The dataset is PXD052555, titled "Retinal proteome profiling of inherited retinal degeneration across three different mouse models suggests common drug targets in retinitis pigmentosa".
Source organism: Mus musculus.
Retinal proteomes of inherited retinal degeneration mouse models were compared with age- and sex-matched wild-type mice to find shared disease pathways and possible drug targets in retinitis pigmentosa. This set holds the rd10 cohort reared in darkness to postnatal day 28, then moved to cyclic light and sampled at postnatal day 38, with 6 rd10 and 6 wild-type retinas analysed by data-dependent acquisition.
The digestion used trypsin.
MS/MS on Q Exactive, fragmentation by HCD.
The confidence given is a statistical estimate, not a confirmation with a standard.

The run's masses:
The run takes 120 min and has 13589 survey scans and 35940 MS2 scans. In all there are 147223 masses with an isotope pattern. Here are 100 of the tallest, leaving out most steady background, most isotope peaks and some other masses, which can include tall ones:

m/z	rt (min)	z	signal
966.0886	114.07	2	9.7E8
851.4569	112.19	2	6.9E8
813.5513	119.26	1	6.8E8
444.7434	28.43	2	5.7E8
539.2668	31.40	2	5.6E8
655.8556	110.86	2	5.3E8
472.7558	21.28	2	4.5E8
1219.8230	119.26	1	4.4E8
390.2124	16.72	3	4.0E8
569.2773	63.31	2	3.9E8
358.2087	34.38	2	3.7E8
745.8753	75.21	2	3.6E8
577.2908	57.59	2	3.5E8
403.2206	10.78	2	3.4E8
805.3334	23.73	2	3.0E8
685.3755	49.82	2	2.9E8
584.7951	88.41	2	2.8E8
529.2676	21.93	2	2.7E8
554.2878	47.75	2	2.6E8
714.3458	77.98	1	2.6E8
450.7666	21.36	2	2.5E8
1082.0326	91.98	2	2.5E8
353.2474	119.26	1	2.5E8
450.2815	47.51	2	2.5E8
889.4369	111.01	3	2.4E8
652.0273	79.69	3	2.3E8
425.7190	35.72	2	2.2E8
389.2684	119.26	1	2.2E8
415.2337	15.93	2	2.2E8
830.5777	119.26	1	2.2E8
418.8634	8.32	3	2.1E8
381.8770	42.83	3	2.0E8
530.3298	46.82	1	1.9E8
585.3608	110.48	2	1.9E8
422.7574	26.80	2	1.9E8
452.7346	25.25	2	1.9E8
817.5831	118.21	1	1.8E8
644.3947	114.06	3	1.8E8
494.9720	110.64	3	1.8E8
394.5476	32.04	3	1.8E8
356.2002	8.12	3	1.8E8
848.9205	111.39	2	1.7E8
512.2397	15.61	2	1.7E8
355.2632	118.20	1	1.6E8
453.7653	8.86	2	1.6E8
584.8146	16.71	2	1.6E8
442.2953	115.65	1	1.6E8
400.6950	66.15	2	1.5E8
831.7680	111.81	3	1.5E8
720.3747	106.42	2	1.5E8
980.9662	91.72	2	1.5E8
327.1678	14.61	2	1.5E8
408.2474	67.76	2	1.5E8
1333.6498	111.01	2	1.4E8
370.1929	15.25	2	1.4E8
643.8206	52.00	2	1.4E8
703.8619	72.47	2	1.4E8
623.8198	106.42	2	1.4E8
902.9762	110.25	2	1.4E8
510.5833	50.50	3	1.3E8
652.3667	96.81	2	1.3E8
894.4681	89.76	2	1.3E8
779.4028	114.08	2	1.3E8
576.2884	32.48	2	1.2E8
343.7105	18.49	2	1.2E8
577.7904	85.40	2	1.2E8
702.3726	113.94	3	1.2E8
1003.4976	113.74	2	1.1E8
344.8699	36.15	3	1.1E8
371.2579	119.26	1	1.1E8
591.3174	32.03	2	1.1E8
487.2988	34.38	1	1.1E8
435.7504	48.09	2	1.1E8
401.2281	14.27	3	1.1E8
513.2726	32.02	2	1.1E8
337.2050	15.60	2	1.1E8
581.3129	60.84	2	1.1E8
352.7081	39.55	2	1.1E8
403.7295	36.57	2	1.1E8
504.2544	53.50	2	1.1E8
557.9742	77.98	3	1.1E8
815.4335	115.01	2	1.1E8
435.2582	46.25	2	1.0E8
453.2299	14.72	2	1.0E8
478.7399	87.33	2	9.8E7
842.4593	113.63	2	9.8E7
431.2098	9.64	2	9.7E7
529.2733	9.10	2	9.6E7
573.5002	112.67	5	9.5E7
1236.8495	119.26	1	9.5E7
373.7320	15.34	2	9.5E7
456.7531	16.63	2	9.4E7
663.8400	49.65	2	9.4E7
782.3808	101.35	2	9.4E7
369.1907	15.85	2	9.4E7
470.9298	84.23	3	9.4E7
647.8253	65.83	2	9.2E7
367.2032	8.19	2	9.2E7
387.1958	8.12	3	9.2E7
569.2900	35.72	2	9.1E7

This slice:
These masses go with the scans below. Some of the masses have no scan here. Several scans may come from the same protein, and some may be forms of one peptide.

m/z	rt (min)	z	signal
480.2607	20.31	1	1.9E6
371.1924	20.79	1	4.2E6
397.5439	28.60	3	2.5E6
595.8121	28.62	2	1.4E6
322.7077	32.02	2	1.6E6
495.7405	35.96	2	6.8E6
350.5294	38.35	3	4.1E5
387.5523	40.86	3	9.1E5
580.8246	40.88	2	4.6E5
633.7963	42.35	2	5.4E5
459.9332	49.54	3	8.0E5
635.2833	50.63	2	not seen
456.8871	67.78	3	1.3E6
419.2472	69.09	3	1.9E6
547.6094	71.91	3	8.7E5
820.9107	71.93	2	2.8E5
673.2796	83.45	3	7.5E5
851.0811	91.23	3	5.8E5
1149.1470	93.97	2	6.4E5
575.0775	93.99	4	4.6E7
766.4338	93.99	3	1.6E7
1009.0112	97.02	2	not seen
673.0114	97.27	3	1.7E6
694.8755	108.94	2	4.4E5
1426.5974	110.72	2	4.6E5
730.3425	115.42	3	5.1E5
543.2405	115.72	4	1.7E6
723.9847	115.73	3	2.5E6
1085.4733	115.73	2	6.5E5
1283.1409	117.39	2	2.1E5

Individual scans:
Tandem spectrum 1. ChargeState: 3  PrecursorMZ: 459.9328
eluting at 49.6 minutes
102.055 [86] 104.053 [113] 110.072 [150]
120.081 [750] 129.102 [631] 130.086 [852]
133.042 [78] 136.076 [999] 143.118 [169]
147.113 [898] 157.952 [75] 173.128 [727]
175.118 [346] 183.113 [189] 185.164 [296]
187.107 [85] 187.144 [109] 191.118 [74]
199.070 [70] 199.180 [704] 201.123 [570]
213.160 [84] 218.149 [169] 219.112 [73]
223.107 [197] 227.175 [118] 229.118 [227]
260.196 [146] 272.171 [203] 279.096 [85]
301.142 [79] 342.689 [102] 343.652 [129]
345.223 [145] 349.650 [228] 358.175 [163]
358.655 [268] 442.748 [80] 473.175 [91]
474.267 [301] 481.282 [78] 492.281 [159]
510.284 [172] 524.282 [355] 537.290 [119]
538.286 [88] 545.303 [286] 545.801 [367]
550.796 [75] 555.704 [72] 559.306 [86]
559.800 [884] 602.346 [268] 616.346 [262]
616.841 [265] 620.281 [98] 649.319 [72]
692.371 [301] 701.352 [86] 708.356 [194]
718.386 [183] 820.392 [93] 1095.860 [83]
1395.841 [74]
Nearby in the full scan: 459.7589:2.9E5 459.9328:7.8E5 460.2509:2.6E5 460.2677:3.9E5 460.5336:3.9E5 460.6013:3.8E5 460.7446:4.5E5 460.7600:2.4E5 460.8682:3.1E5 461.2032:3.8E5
Labelled peaks: 102.055 is a1; 129.102 is y1-H2O; 130.086 is y1-NH3; 136.076 is imm Y; 147.113 is y1; 191.118 is b3-H2O^2; 260.196 is y2; 342.689 is b5^2; 442.748 is b7^2; 524.282 is b8^2; 550.796 is b9-H2O^2; 559.800 is b9^2; 616.346 is b10^2
Sequence: ELRREISYAIK (80%) / other (20%)
From: Dynamin-1 (Dnm1, P39053) (or a close relative), if the peptide is right

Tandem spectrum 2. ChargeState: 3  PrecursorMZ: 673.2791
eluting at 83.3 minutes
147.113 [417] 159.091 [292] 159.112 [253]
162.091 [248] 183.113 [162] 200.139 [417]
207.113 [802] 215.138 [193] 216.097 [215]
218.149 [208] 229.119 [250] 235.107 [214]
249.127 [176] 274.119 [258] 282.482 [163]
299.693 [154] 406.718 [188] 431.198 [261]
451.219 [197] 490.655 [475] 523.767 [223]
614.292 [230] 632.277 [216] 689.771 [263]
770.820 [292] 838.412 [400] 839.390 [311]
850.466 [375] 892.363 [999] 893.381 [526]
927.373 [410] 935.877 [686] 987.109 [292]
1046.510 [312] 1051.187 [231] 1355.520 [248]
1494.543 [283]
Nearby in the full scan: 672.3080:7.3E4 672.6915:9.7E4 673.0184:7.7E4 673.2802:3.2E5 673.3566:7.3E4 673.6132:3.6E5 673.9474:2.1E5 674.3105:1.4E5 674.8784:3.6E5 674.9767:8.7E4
Labelled peaks: 147.113 is y1; 159.091 is imm W; 200.139 is y2-H2O; 207.113 is a2; 218.149 is y2; 229.119 is internal DL; 235.107 is b2; 274.119 is b3-H2O; 770.820 is y14^2; 838.412 is y8; 892.363 is y16^2; 927.373 is b17-H2O^2; 935.877 is y17^2
Sequence: FSGWYDADLSPAGHEEAK plus a calcium ion in place of two protons (+37.947 Da), site not determined (40%) / other (60%)
From: Phosphoglycerate mutase 1 (Pgam1, Q9DBJ1), if the peptide is right

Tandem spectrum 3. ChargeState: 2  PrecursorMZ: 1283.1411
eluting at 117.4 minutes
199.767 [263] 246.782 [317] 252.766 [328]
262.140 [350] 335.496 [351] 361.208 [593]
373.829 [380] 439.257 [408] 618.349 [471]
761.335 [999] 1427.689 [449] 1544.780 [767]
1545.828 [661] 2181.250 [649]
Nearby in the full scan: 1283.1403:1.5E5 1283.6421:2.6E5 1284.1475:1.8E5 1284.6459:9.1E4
Labelled peaks: 262.140 is y2; 361.208 is y3; 439.257 is internal PLLD; 618.349 is y6; 761.335 is b7; 1544.780 is y15
Sequence: [Acetyl]-TSTSENVLFGM[Oxidation]GNPLLDISAVVDK (60%) / other (40%)
From: a variant or close relative of Adenosine kinase (Adk, P55264), if the peptide is right

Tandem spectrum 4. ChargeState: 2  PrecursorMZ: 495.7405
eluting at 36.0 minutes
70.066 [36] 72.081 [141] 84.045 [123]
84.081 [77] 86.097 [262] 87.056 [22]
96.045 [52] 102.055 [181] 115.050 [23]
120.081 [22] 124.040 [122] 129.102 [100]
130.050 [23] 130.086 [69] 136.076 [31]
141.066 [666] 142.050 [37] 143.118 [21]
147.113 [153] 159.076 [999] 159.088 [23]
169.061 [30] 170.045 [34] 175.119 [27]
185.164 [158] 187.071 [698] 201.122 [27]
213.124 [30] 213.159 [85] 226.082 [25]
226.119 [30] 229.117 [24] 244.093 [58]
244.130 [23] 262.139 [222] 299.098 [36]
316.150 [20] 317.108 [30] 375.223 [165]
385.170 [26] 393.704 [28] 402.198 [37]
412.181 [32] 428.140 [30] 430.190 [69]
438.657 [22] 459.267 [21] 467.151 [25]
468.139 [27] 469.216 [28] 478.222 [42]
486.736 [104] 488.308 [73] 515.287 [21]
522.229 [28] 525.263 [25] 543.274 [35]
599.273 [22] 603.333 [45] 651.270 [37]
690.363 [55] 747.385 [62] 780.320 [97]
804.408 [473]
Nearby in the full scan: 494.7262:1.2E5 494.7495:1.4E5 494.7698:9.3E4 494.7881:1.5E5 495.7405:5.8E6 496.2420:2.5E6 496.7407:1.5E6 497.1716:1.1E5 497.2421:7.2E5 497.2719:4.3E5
Labelled peaks: 84.045 is imm E-H2O; 84.081 is imm K-NH3; 86.097 is imm L/I; 87.056 is internal GG-CO; 102.055 is imm E; 115.050 is internal GG; 129.102 is y1-H2O; 130.086 is y1-NH3; 147.113 is y1; 159.076 is a2; 169.061 is b2-H2O; 187.071 is b2; 201.122 is internal DL-CO; 226.082 is b3-H2O; 229.117 is internal DL; 244.093 is b3; 244.130 is y2-H2O; 262.139 is y2; 316.150 is internal SDL; 317.108 is internal GGSD; 375.223 is y3; 393.704 is y8-H2O^2; 486.736 is precursor-H2O^2; 488.308 is y4; 603.333 is y5; 690.363 is y6; 747.385 is y7; 804.408 is y8
Sequence: GEGGSDLLDK (99%)
From: Purkinje cell protein 2 (L7) (Pcp2, A8IK50)

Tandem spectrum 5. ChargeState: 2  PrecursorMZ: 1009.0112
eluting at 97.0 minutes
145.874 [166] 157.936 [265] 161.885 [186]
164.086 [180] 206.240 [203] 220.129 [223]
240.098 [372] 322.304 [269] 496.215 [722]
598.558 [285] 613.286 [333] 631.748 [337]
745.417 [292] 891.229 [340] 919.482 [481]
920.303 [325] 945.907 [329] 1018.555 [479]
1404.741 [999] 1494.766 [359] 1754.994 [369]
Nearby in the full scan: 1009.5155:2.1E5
Labelled peaks: 240.098 is b2-H2O; 496.215 is b5-H2O; 613.286 is b6; 745.417 is y7; 919.482 is y9; 1018.555 is y10; 1404.741 is y14
Sequence: EQANAVSEAVVSSVNTVANK (60%) / other (40%)
From: Gamma-synuclein (Sncg, Q9Z0F7), if the peptide is right

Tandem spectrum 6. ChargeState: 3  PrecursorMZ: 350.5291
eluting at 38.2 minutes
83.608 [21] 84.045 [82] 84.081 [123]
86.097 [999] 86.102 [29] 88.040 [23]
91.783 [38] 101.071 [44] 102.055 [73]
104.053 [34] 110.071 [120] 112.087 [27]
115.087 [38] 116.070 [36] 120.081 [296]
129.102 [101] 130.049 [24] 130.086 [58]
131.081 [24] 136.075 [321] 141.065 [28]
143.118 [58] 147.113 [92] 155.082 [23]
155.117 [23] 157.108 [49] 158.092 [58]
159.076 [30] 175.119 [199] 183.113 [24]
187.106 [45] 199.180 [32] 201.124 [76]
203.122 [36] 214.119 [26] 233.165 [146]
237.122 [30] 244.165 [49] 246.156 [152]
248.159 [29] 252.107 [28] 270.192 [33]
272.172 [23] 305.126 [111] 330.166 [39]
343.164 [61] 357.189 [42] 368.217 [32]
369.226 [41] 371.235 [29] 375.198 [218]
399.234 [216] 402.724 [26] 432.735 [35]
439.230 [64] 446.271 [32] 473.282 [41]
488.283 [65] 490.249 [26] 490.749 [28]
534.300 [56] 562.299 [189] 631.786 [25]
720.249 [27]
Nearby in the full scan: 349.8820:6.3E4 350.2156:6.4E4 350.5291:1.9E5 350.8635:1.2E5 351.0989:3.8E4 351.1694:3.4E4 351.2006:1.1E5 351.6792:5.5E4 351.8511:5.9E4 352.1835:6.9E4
Labelled peaks: 84.045 is imm E-H2O; 86.097 is imm L/I; 102.055 is imm E; 112.087 is imm R-NH3; 136.075 is imm Y; 157.108 is y1-H2O; 158.092 is y1-NH3; 175.119 is y1; 246.156 is y2; 270.192 is b2; 357.189 is y3-H2O; 371.235 is a3; 375.198 is y3; 399.234 is b3; 488.283 is y4; 534.300 is a4; 562.299 is b4
Sequence: RIEYIEAR (99%)
From: Protein BRICK1 (Brk1, Q91VR8)

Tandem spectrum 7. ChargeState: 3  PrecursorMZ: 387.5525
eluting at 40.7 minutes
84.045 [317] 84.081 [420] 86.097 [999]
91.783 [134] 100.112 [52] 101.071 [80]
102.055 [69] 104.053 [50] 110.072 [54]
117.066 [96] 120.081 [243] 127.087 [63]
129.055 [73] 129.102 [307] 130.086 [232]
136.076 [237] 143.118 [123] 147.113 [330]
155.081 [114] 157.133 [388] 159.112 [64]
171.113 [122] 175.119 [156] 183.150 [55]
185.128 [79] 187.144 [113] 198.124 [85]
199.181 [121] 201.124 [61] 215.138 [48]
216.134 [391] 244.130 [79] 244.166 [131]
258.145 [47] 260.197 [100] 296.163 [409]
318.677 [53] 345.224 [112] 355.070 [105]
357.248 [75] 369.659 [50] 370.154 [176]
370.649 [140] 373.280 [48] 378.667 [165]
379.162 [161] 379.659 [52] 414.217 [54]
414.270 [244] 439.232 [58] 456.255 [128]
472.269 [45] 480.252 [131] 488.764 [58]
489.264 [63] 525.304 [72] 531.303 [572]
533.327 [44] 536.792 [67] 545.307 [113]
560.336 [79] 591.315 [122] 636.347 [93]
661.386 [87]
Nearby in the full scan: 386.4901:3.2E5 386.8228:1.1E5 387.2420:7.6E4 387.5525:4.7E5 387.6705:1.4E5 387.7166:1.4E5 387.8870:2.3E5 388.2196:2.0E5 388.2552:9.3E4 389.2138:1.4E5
Labelled peaks: 84.045 is imm Q-NH3; 84.081 is imm K-NH3; 86.097 is imm L/I; 101.071 is imm Q; 129.102 is y1-H2O; 130.086 is y1-NH3; 136.076 is imm Y; 147.113 is y1; 157.133 is a2; 185.128 is b2; 260.197 is y2; 357.248 is y3; 414.270 is y4; 439.232 is b4-NH3; 456.255 is b4; 480.252 is y8-NH3^2; 488.764 is y8^2; 489.264 is y8^2 13C; 525.304 is y5-NH3; 536.792 is y9-NH3^2; 545.307 is y9^2
Sequence: AIRDYQGPLK (99%)
From: ATP-citrate synthase (Acly, Q91V92)

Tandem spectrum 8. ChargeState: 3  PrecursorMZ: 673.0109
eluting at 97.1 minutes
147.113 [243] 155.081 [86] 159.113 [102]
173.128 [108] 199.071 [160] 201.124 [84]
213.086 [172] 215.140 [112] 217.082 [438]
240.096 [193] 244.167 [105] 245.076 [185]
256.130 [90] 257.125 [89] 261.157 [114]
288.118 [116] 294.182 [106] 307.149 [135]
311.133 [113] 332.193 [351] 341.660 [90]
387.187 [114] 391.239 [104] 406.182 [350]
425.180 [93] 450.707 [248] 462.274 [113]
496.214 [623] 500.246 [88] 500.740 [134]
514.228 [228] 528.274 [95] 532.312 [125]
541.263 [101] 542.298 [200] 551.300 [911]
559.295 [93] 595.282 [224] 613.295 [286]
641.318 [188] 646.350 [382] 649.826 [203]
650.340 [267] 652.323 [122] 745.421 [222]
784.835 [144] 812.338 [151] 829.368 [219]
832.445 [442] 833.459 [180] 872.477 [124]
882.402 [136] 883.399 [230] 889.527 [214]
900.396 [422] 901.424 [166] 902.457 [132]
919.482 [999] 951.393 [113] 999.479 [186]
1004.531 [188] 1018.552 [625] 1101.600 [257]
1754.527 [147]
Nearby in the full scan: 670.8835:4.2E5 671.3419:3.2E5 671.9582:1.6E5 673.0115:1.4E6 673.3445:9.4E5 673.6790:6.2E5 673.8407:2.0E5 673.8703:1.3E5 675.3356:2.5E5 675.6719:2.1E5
Labelled peaks: 147.113 is y1; 173.128 is internal TV-CO; 199.071 is internal SE-H2O; 201.124 is internal TV; 217.082 is internal SE; 240.096 is b2-H2O; 257.125 is internal ANA; 261.157 is y2; 288.118 is internal SEA; 311.133 is b3-H2O; 332.193 is y3; 387.187 is internal AVSE; 425.180 is b4-H2O; 496.214 is b5-H2O; 514.228 is b5; 532.312 is y5; 595.282 is b6-H2O; 613.295 is b6; 646.350 is y6; 650.340 is y13-H2O^2; 745.421 is y7; 812.338 is b8-NH3; 829.368 is b8; 832.445 is y8; 882.402 is b9-H2O; 900.396 is b9; 902.457 is y9-NH3; 919.482 is y9; 999.479 is b10; 1018.552 is y10
Sequence: EQANAVSEAVVSSVNTVANK (99%)
From: Gamma-synuclein (Sncg, Q9Z0F7)

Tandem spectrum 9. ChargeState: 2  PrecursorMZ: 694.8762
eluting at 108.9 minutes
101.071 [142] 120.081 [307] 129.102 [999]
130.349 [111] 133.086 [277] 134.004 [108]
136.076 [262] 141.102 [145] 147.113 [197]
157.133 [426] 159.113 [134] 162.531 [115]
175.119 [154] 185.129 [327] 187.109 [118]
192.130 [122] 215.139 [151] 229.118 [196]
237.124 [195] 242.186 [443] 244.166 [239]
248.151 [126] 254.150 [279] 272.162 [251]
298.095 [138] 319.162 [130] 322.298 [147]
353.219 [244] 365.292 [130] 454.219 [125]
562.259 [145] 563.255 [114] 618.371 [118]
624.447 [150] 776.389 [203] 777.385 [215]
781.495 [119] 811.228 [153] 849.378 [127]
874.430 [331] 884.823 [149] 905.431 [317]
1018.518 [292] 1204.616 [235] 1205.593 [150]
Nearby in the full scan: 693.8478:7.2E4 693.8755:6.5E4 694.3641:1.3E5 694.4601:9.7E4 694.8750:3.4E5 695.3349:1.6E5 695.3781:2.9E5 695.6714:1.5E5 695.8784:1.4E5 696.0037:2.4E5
Labelled peaks: 129.102 is y1-H2O; 147.113 is y1; 157.133 is a2; 185.129 is b2; 244.166 is a3; 254.150 is b3-H2O; 272.162 is b3; 319.162 is y3; 353.219 is b4-H2O; 562.259 is y5; 776.389 is y7; 905.431 is y8; 1018.518 is y9; 1204.616 is y11
Sequence: IASVIETLGWGDK (99%)
From: PNMA family member 8B (Pnma8b, G3X9N3)

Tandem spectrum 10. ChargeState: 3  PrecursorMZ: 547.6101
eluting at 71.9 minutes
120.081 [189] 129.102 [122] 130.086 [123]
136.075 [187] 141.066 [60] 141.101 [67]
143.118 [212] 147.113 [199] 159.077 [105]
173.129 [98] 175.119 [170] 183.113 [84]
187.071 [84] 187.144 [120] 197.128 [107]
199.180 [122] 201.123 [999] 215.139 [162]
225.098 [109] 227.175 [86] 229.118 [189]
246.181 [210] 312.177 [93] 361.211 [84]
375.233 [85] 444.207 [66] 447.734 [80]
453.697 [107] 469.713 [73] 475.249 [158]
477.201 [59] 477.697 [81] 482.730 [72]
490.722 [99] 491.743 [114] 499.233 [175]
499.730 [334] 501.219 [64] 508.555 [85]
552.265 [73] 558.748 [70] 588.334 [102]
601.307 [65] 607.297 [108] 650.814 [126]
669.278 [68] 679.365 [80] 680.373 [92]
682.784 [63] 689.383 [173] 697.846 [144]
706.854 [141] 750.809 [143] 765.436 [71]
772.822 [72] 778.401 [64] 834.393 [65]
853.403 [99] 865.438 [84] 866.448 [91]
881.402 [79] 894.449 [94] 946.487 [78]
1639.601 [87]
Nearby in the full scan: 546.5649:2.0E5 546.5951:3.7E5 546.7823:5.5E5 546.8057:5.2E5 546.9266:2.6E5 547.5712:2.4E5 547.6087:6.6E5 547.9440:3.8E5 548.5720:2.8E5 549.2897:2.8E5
Labelled peaks: 129.102 is y1-H2O; 130.086 is y1-NH3; 147.113 is y1; 201.123 is a2; 229.118 is b2; 246.181 is y2; 361.211 is y3; 444.207 is internal TLND; 475.249 is y4; 588.334 is y5; 689.383 is y6; 697.846 is y13-H2O^2; 706.854 is y13^2; 853.403 is a8; 881.402 is b8; 946.487 is y9
Sequence: DLLSHEDAATLNDVK (99%)
From: Calcium uniporter protein, mitochondrial (Mcu, Q3UMR5)

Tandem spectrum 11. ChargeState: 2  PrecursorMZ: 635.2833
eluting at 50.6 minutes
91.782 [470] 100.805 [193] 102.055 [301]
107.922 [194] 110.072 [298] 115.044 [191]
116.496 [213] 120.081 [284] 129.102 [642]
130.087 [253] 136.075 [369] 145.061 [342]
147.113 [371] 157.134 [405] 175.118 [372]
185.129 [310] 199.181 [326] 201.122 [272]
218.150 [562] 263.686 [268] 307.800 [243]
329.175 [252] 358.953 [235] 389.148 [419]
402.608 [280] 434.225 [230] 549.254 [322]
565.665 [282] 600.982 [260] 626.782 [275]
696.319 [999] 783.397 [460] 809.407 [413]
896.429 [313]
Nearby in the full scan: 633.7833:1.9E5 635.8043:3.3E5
Labelled peaks: 102.055 is imm E; 120.081 is imm F; 129.102 is y1-H2O; 130.087 is y1-NH3; 145.061 is b2; 147.113 is y1; 201.122 is y2-NH3; 218.150 is y2; 434.225 is y4; 549.254 is y5; 696.319 is y6; 809.407 is y7
Sequence: GSNDSIFDSEAK (99%)
From: Cytoplasmic phosphatidylinositol transfer protein 1 (Pitpnc1, Q8K4R4)

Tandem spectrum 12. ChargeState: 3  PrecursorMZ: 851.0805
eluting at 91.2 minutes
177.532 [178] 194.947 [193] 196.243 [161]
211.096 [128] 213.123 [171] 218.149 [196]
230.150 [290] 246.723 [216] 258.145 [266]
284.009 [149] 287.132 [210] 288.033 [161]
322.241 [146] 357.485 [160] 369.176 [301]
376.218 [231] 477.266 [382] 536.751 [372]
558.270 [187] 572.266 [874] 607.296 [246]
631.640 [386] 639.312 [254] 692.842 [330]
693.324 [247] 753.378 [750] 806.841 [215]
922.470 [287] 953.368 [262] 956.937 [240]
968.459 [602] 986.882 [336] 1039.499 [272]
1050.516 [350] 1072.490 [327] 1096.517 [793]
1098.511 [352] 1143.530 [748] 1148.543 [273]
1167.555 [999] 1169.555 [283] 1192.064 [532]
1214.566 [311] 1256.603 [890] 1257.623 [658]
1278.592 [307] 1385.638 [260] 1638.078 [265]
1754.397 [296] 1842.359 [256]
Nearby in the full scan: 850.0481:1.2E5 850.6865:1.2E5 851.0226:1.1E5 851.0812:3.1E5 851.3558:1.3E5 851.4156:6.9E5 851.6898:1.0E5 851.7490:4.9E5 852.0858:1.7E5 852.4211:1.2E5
Labelled peaks: 218.149 is y2; 230.150 is a2; 258.145 is b2; 287.132 is internal ASQ; 369.176 is b3-H2O; 376.218 is y4; 477.266 is y5; 536.751 is b9^2; 572.266 is b10^2; 639.312 is y13-H2O^2; 692.842 is b12^2; 753.378 is y7; 968.459 is y9; 1039.499 is y10; 1072.490 is b9; 1096.517 is y11; 1143.530 is b10; 1167.555 is y12; 1256.603 is b11; 1278.592 is y13-NH3
Sequence: [Carbamidomethyl]-LSELDDRADALQAGASQFETSAAK (45%) / other (55%)
From: Vesicle-associated membrane protein 2 (Vamp2, P63044) (or a close relative), if the peptide is right

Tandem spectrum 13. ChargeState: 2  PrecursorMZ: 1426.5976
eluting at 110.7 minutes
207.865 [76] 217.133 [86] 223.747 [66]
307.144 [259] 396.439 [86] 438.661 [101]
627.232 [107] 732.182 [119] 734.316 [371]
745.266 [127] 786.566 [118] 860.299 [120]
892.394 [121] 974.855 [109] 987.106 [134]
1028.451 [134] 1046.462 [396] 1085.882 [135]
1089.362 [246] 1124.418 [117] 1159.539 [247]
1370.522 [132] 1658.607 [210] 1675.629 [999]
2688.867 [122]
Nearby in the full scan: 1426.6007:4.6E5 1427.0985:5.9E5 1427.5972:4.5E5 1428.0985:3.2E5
Labelled peaks: 217.133 is a2; 307.144 is y2; 734.316 is b6; 745.266 is y5; 860.299 is y6; 892.394 is b8; 1046.462 is b10-H2O; 1089.362 is y8; 1159.539 is b11-H2O; 1658.607 is y13-NH3; 1675.629 is y13
Sequence: PFTC[Carbamidomethyl]LDGTATIPFDQVNDDYC[Carbamidomethyl]DC[Carbamidomethyl]K (90%)
From: Glucosidase 2 subunit beta (Prkcsh, O08795)

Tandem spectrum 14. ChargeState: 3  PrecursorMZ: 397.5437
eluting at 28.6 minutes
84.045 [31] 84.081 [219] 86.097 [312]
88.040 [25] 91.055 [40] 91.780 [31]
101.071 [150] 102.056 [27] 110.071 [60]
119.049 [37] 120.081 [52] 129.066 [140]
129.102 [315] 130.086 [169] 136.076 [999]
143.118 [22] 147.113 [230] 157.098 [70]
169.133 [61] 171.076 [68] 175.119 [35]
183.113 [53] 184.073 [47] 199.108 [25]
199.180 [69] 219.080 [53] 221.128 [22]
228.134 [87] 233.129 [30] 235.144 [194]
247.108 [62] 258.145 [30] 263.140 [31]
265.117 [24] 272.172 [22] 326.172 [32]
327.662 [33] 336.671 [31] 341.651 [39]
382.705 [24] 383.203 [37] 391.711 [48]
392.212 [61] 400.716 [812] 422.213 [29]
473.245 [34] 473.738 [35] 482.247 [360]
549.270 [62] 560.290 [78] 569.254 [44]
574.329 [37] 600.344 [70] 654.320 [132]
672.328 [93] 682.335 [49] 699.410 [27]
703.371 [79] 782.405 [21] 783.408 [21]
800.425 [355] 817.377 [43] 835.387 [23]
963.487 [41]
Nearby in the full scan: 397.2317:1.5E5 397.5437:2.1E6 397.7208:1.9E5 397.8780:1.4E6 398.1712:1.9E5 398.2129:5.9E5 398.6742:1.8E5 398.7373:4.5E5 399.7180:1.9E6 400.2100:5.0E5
Labelled peaks: 84.045 is imm E-H2O; 84.081 is imm K-NH3; 88.040 is imm D; 101.071 is a2; 102.056 is imm E; 129.066 is b2; 129.102 is y1-H2O; 130.086 is y1-NH3; 136.076 is imm Y; 147.113 is y1; 157.098 is internal GV; 228.134 is b3; 235.144 is internal VY-CO; 263.140 is internal VY; 383.203 is internal PER; 391.711 is y7-H2O^2; 400.716 is y7^2; 473.245 is y8-H2O^2; 473.738 is y8-NH3^2; 482.247 is y8^2; 560.290 is y10^2; 574.329 is y5; 654.320 is internal PERVGD; 703.371 is y6; 800.425 is y7; 963.487 is y8
Sequence: AGVYPERVGDK (99%)
From: Dynamin-1 (Dnm1, P39053)

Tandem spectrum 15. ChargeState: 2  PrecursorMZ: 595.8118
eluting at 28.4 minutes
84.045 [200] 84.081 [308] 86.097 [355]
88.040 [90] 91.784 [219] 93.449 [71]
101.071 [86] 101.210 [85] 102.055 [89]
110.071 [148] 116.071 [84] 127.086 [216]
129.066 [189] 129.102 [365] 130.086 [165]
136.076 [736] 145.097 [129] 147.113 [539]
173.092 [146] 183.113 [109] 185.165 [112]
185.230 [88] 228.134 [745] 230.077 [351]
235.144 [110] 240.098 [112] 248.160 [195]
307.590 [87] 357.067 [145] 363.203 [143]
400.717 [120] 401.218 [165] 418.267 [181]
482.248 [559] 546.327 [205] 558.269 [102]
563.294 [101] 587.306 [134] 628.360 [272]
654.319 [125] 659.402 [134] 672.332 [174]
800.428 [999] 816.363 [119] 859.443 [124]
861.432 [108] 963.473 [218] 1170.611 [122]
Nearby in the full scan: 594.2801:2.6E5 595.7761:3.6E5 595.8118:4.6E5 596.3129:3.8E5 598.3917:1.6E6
The same neutral mass as scan 14, at another charge and at about the same time. Recurring here: that scan's b2, b3, y1, y7, y7^2 and y8^2.
Labelled peaks: 84.045 is imm E-H2O; 84.081 is imm K-NH3; 88.040 is imm D; 101.071 is a2; 102.055 is imm E; 129.066 is b2; 129.102 is y1-H2O; 130.086 is y1-NH3; 136.076 is imm Y; 147.113 is y1; 228.134 is b3; 400.717 is y7^2; 482.248 is y8^2; 654.319 is internal PERVGD; 800.428 is y7
Sequence: AGVYPERVGDK (90%)
From: Dynamin-1 (Dnm1, P39053)

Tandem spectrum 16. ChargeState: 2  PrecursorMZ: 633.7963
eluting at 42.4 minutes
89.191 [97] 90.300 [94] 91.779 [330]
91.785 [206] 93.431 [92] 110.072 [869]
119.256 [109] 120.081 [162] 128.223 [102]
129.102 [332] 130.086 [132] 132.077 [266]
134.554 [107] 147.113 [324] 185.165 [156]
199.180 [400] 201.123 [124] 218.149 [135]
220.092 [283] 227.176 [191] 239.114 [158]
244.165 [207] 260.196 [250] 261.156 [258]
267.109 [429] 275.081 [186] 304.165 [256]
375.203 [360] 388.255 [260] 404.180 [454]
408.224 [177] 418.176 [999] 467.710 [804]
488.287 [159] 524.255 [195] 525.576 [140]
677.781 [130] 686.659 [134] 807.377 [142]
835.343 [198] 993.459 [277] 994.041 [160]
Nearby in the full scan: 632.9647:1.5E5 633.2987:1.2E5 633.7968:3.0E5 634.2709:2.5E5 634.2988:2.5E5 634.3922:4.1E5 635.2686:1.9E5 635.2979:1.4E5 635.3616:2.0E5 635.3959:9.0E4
Labelled peaks: nothing assigned
Sequence: no reliable match

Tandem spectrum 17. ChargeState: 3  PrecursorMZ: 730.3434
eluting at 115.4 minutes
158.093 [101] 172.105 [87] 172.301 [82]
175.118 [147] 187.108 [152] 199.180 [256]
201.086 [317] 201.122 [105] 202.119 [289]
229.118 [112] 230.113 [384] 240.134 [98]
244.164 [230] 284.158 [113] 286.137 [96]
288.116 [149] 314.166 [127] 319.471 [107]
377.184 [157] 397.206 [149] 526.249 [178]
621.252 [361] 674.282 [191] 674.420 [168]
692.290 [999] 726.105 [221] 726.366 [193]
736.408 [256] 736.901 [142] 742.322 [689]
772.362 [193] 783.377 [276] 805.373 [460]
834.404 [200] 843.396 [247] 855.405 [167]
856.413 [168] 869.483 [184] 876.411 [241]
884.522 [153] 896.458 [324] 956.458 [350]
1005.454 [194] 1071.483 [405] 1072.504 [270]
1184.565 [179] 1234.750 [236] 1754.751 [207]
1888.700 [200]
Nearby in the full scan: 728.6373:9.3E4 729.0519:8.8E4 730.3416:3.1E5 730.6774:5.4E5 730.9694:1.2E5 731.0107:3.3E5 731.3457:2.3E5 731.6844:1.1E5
Labelled peaks: 201.086 is internal EA; 201.122 is internal LS; 202.119 is a2; 229.118 is internal LD; 230.113 is b2; 377.184 is b3; 397.206 is y3; 526.249 is y4; 621.252 is b5; 674.282 is b6-H2O; 692.290 is b6; 742.322 is y6; 805.373 is b7; 855.405 is y7; 856.413 is y7 13C; 876.411 is b8; 956.458 is y8; 1005.454 is b9; 1071.483 is y9; 1184.565 is y10
Sequence: [Carbamidomethyl]-TAFDEAIAELDTLSEESYK (75%) / other (25%)
From: 14-3-3 protein zeta/delta (Ywhaz, P63101), if the peptide is right

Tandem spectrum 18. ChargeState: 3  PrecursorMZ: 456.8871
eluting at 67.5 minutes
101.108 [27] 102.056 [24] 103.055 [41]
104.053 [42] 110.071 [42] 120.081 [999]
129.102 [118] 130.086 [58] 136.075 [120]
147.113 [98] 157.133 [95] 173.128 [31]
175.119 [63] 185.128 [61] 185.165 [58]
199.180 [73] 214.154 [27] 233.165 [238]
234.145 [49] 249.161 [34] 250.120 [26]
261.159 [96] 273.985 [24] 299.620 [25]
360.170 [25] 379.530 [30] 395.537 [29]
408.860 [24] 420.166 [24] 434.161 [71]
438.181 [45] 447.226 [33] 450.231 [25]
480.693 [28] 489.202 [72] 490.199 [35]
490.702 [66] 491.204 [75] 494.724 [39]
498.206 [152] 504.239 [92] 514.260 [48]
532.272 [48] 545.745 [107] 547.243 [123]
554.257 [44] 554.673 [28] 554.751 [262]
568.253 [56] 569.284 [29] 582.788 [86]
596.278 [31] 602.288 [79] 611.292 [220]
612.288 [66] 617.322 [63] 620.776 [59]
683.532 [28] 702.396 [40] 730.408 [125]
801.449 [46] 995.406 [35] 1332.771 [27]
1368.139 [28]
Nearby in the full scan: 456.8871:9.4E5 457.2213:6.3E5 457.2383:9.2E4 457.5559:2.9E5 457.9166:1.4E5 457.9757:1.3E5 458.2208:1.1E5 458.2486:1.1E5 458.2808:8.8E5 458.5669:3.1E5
Labelled peaks: 101.108 is imm K; 120.081 is imm F; 129.102 is y1-H2O; 130.086 is y1-NH3; 147.113 is y1; 233.165 is a2; 234.145 is y2; 261.159 is b2; 489.202 is y9-H2O^2; 498.206 is y9^2; 545.745 is y10-H2O^2; 554.751 is y10^2; 602.288 is y11-H2O^2; 611.292 is y11^2; 995.406 is y9
Sequence: FLIPNASQPESK plus a calcium ion in place of two protons (+37.947 Da), site not determined (40%) / other (60%)
From: 14-3-3 protein zeta/delta (Ywhaz, P63101), if the peptide is right

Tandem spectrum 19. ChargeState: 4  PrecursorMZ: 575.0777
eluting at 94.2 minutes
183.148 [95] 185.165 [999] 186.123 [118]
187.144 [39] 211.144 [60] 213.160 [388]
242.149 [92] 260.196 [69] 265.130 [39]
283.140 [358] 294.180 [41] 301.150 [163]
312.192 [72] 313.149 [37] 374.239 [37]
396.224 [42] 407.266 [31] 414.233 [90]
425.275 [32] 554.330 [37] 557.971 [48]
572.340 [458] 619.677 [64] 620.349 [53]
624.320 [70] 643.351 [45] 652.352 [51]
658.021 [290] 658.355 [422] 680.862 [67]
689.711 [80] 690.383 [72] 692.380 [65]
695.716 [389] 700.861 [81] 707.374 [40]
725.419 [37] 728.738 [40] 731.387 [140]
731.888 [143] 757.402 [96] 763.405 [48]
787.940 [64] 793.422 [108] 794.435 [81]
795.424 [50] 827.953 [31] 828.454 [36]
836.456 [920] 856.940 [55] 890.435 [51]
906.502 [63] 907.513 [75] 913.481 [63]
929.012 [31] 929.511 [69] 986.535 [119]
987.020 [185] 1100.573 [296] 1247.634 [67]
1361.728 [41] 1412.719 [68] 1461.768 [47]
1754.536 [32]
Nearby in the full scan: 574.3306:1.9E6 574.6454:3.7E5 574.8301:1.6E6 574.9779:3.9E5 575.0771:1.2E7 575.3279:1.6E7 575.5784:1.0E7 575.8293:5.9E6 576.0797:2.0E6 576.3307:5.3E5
Labelled peaks: 183.148 is internal PI-CO; 185.165 is a2; 186.123 is internal GK; 211.144 is internal PI; 213.160 is b2; 260.196 is y2; 294.180 is internal PIT-H2O; 301.150 is internal N[Deamidated]GK; 312.192 is internal PIT; 313.149 is internal PTN; 374.239 is y3; 414.233 is internal IN[Deamidated]GK; 425.275 is internal PITI; 554.330 is y5-H2O; 557.971 is y14^3; 572.340 is y5; 619.677 is y16^3; 624.320 is y10^2; 658.021 is y17^3; 658.355 is y17^3 13C; 680.862 is y11^2; 695.716 is y18^3; 728.738 is y19^3; 731.387 is y12^2; 731.888 is y12^2 13C; 836.456 is y14^2; 929.012 is y16^2; 929.511 is y16^2 13C; 986.535 is y17^2; 1100.573 is y9; 1247.634 is y10; 1461.768 is y12
Sequence: LVIN[Deamidated]GKPITIFQERDPTNIK (95%)
From: Glyceraldehyde-3-phosphate dehydrogenase (Gapdh, P16858)

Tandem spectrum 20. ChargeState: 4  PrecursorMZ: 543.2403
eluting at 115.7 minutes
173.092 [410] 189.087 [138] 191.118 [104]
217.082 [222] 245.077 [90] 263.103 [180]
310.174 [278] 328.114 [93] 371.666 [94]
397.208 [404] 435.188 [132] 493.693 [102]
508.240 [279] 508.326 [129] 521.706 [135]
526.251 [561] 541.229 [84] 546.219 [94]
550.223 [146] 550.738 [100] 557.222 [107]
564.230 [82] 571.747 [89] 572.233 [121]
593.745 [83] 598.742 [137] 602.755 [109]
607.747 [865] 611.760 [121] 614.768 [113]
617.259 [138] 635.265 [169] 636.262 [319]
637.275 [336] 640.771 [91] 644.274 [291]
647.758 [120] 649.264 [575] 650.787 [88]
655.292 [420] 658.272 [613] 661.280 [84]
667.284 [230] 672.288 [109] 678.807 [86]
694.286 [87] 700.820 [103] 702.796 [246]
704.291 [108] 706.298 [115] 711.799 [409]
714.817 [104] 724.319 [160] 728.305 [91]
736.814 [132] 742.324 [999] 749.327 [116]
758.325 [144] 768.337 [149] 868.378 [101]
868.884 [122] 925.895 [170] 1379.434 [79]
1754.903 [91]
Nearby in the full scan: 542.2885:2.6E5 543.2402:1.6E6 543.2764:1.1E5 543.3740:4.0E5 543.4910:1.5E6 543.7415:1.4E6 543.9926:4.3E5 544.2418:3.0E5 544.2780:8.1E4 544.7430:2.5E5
Labelled peaks: 173.092 is b2; 189.087 is internal SE-CO; 217.082 is internal SE; 245.077 is internal DE; 263.103 is internal FD; 310.174 is y2; 371.666 is y6^2; 397.208 is y3; 435.188 is b4; 508.240 is y4-H2O; 526.251 is y4; 546.219 is b5-H2O; 564.230 is b5; 602.755 is y10-H2O^2; 611.760 is y10^2; 617.259 is b6-H2O; 635.265 is b6; 655.292 is y5; 702.796 is y12-H2O^2; 711.799 is y12^2; 724.319 is y6-H2O; 742.324 is y6; 768.337 is y13^2; 868.378 is y15^2; 868.884 is y15^2 13C; 925.895 is y16^2
Sequence: TAFDEAIAELDTLSEESYK, carrying a calcium ion in place of two protons (+37.947 Da) at an undetermined site (90%)
From: 14-3-3 protein zeta/delta (Ywhaz, P63101)

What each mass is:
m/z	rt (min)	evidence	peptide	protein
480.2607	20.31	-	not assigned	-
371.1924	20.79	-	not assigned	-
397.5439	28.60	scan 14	AGVYPERVGDK	Dnm1
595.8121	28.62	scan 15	AGVYPERVGDK	Dnm1
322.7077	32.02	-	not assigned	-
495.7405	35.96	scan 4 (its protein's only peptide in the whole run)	GEGGSDLLDK	Pcp2 (rests on one peptide)
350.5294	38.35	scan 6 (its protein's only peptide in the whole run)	RIEYIEAR	Brk1 (rests on one peptide)
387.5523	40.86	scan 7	AIRDYQGPLK	Acly
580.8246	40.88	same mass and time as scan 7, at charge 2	AIRDYQGPLK	Acly
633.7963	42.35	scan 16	not assigned	-
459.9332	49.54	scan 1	ELRREISYAIK (uncertain)	Dnm1 (or a close relative), if the peptide is right
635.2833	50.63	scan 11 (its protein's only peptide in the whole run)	GSNDSIFDSEAK	Pitpnc1 (rests on one peptide)
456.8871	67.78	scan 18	FLIPNASQPESK with a calcium ion in place of two protons (+37.947 Da) (unlocalised) (only a guess)	Ywhaz, if the peptide is right
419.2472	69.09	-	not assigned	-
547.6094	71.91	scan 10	DLLSHEDAATLNDVK	Mcu
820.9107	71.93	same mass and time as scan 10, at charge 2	DLLSHEDAATLNDVK	Mcu
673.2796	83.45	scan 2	FSGWYDADLSPAGHEEAK, carrying a calcium ion in place of two protons (+37.947 Da) at an undetermined site (only a guess)	Pgam1, if the peptide is right
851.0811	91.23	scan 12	[Carbamidomethyl]-LSELDDRADALQAGASQFETSAAK (only a guess)	Vamp2 (or a close relative), if the peptide is right
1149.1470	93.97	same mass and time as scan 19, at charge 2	LVIN[Deamidated]GKPITIFQERDPTNIK	Gapdh
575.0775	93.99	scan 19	LVIN[Deamidated]GKPITIFQERDPTNIK	Gapdh
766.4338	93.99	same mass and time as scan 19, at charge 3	LVIN[Deamidated]GKPITIFQERDPTNIK	Gapdh
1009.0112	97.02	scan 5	EQANAVSEAVVSSVNTVANK (uncertain)	Sncg, if the peptide is right
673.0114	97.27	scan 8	EQANAVSEAVVSSVNTVANK	Sncg
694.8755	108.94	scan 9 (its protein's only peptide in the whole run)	IASVIETLGWGDK	Pnma8b (rests on one peptide)
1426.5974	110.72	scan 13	PFTC[Carbamidomethyl]LDGTATIPFDQVNDDYC[Carbamidomethyl]DC[Carbamidomethyl]K	Prkcsh
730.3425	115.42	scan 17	[Carbamidomethyl]-TAFDEAIAELDTLSEESYK (uncertain)	Ywhaz, if the peptide is right
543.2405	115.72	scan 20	TAFDEAIAELDTLSEESYK plus a calcium ion in place of two protons (+37.947 Da), site not determined	Ywhaz
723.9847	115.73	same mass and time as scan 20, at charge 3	TAFDEAIAELDTLSEESYK + a calcium ion in place of two protons (+37.947 Da) (site open)	Ywhaz
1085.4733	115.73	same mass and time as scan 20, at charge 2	TAFDEAIAELDTLSEESYK, carrying a calcium ion in place of two protons (+37.947 Da) at an undetermined site	Ywhaz
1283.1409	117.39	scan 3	[Acetyl]-TSTSENVLFGM[Oxidation]GNPLLDISAVVDK (uncertain)	a variant or close relative of Adk, if the peptide is right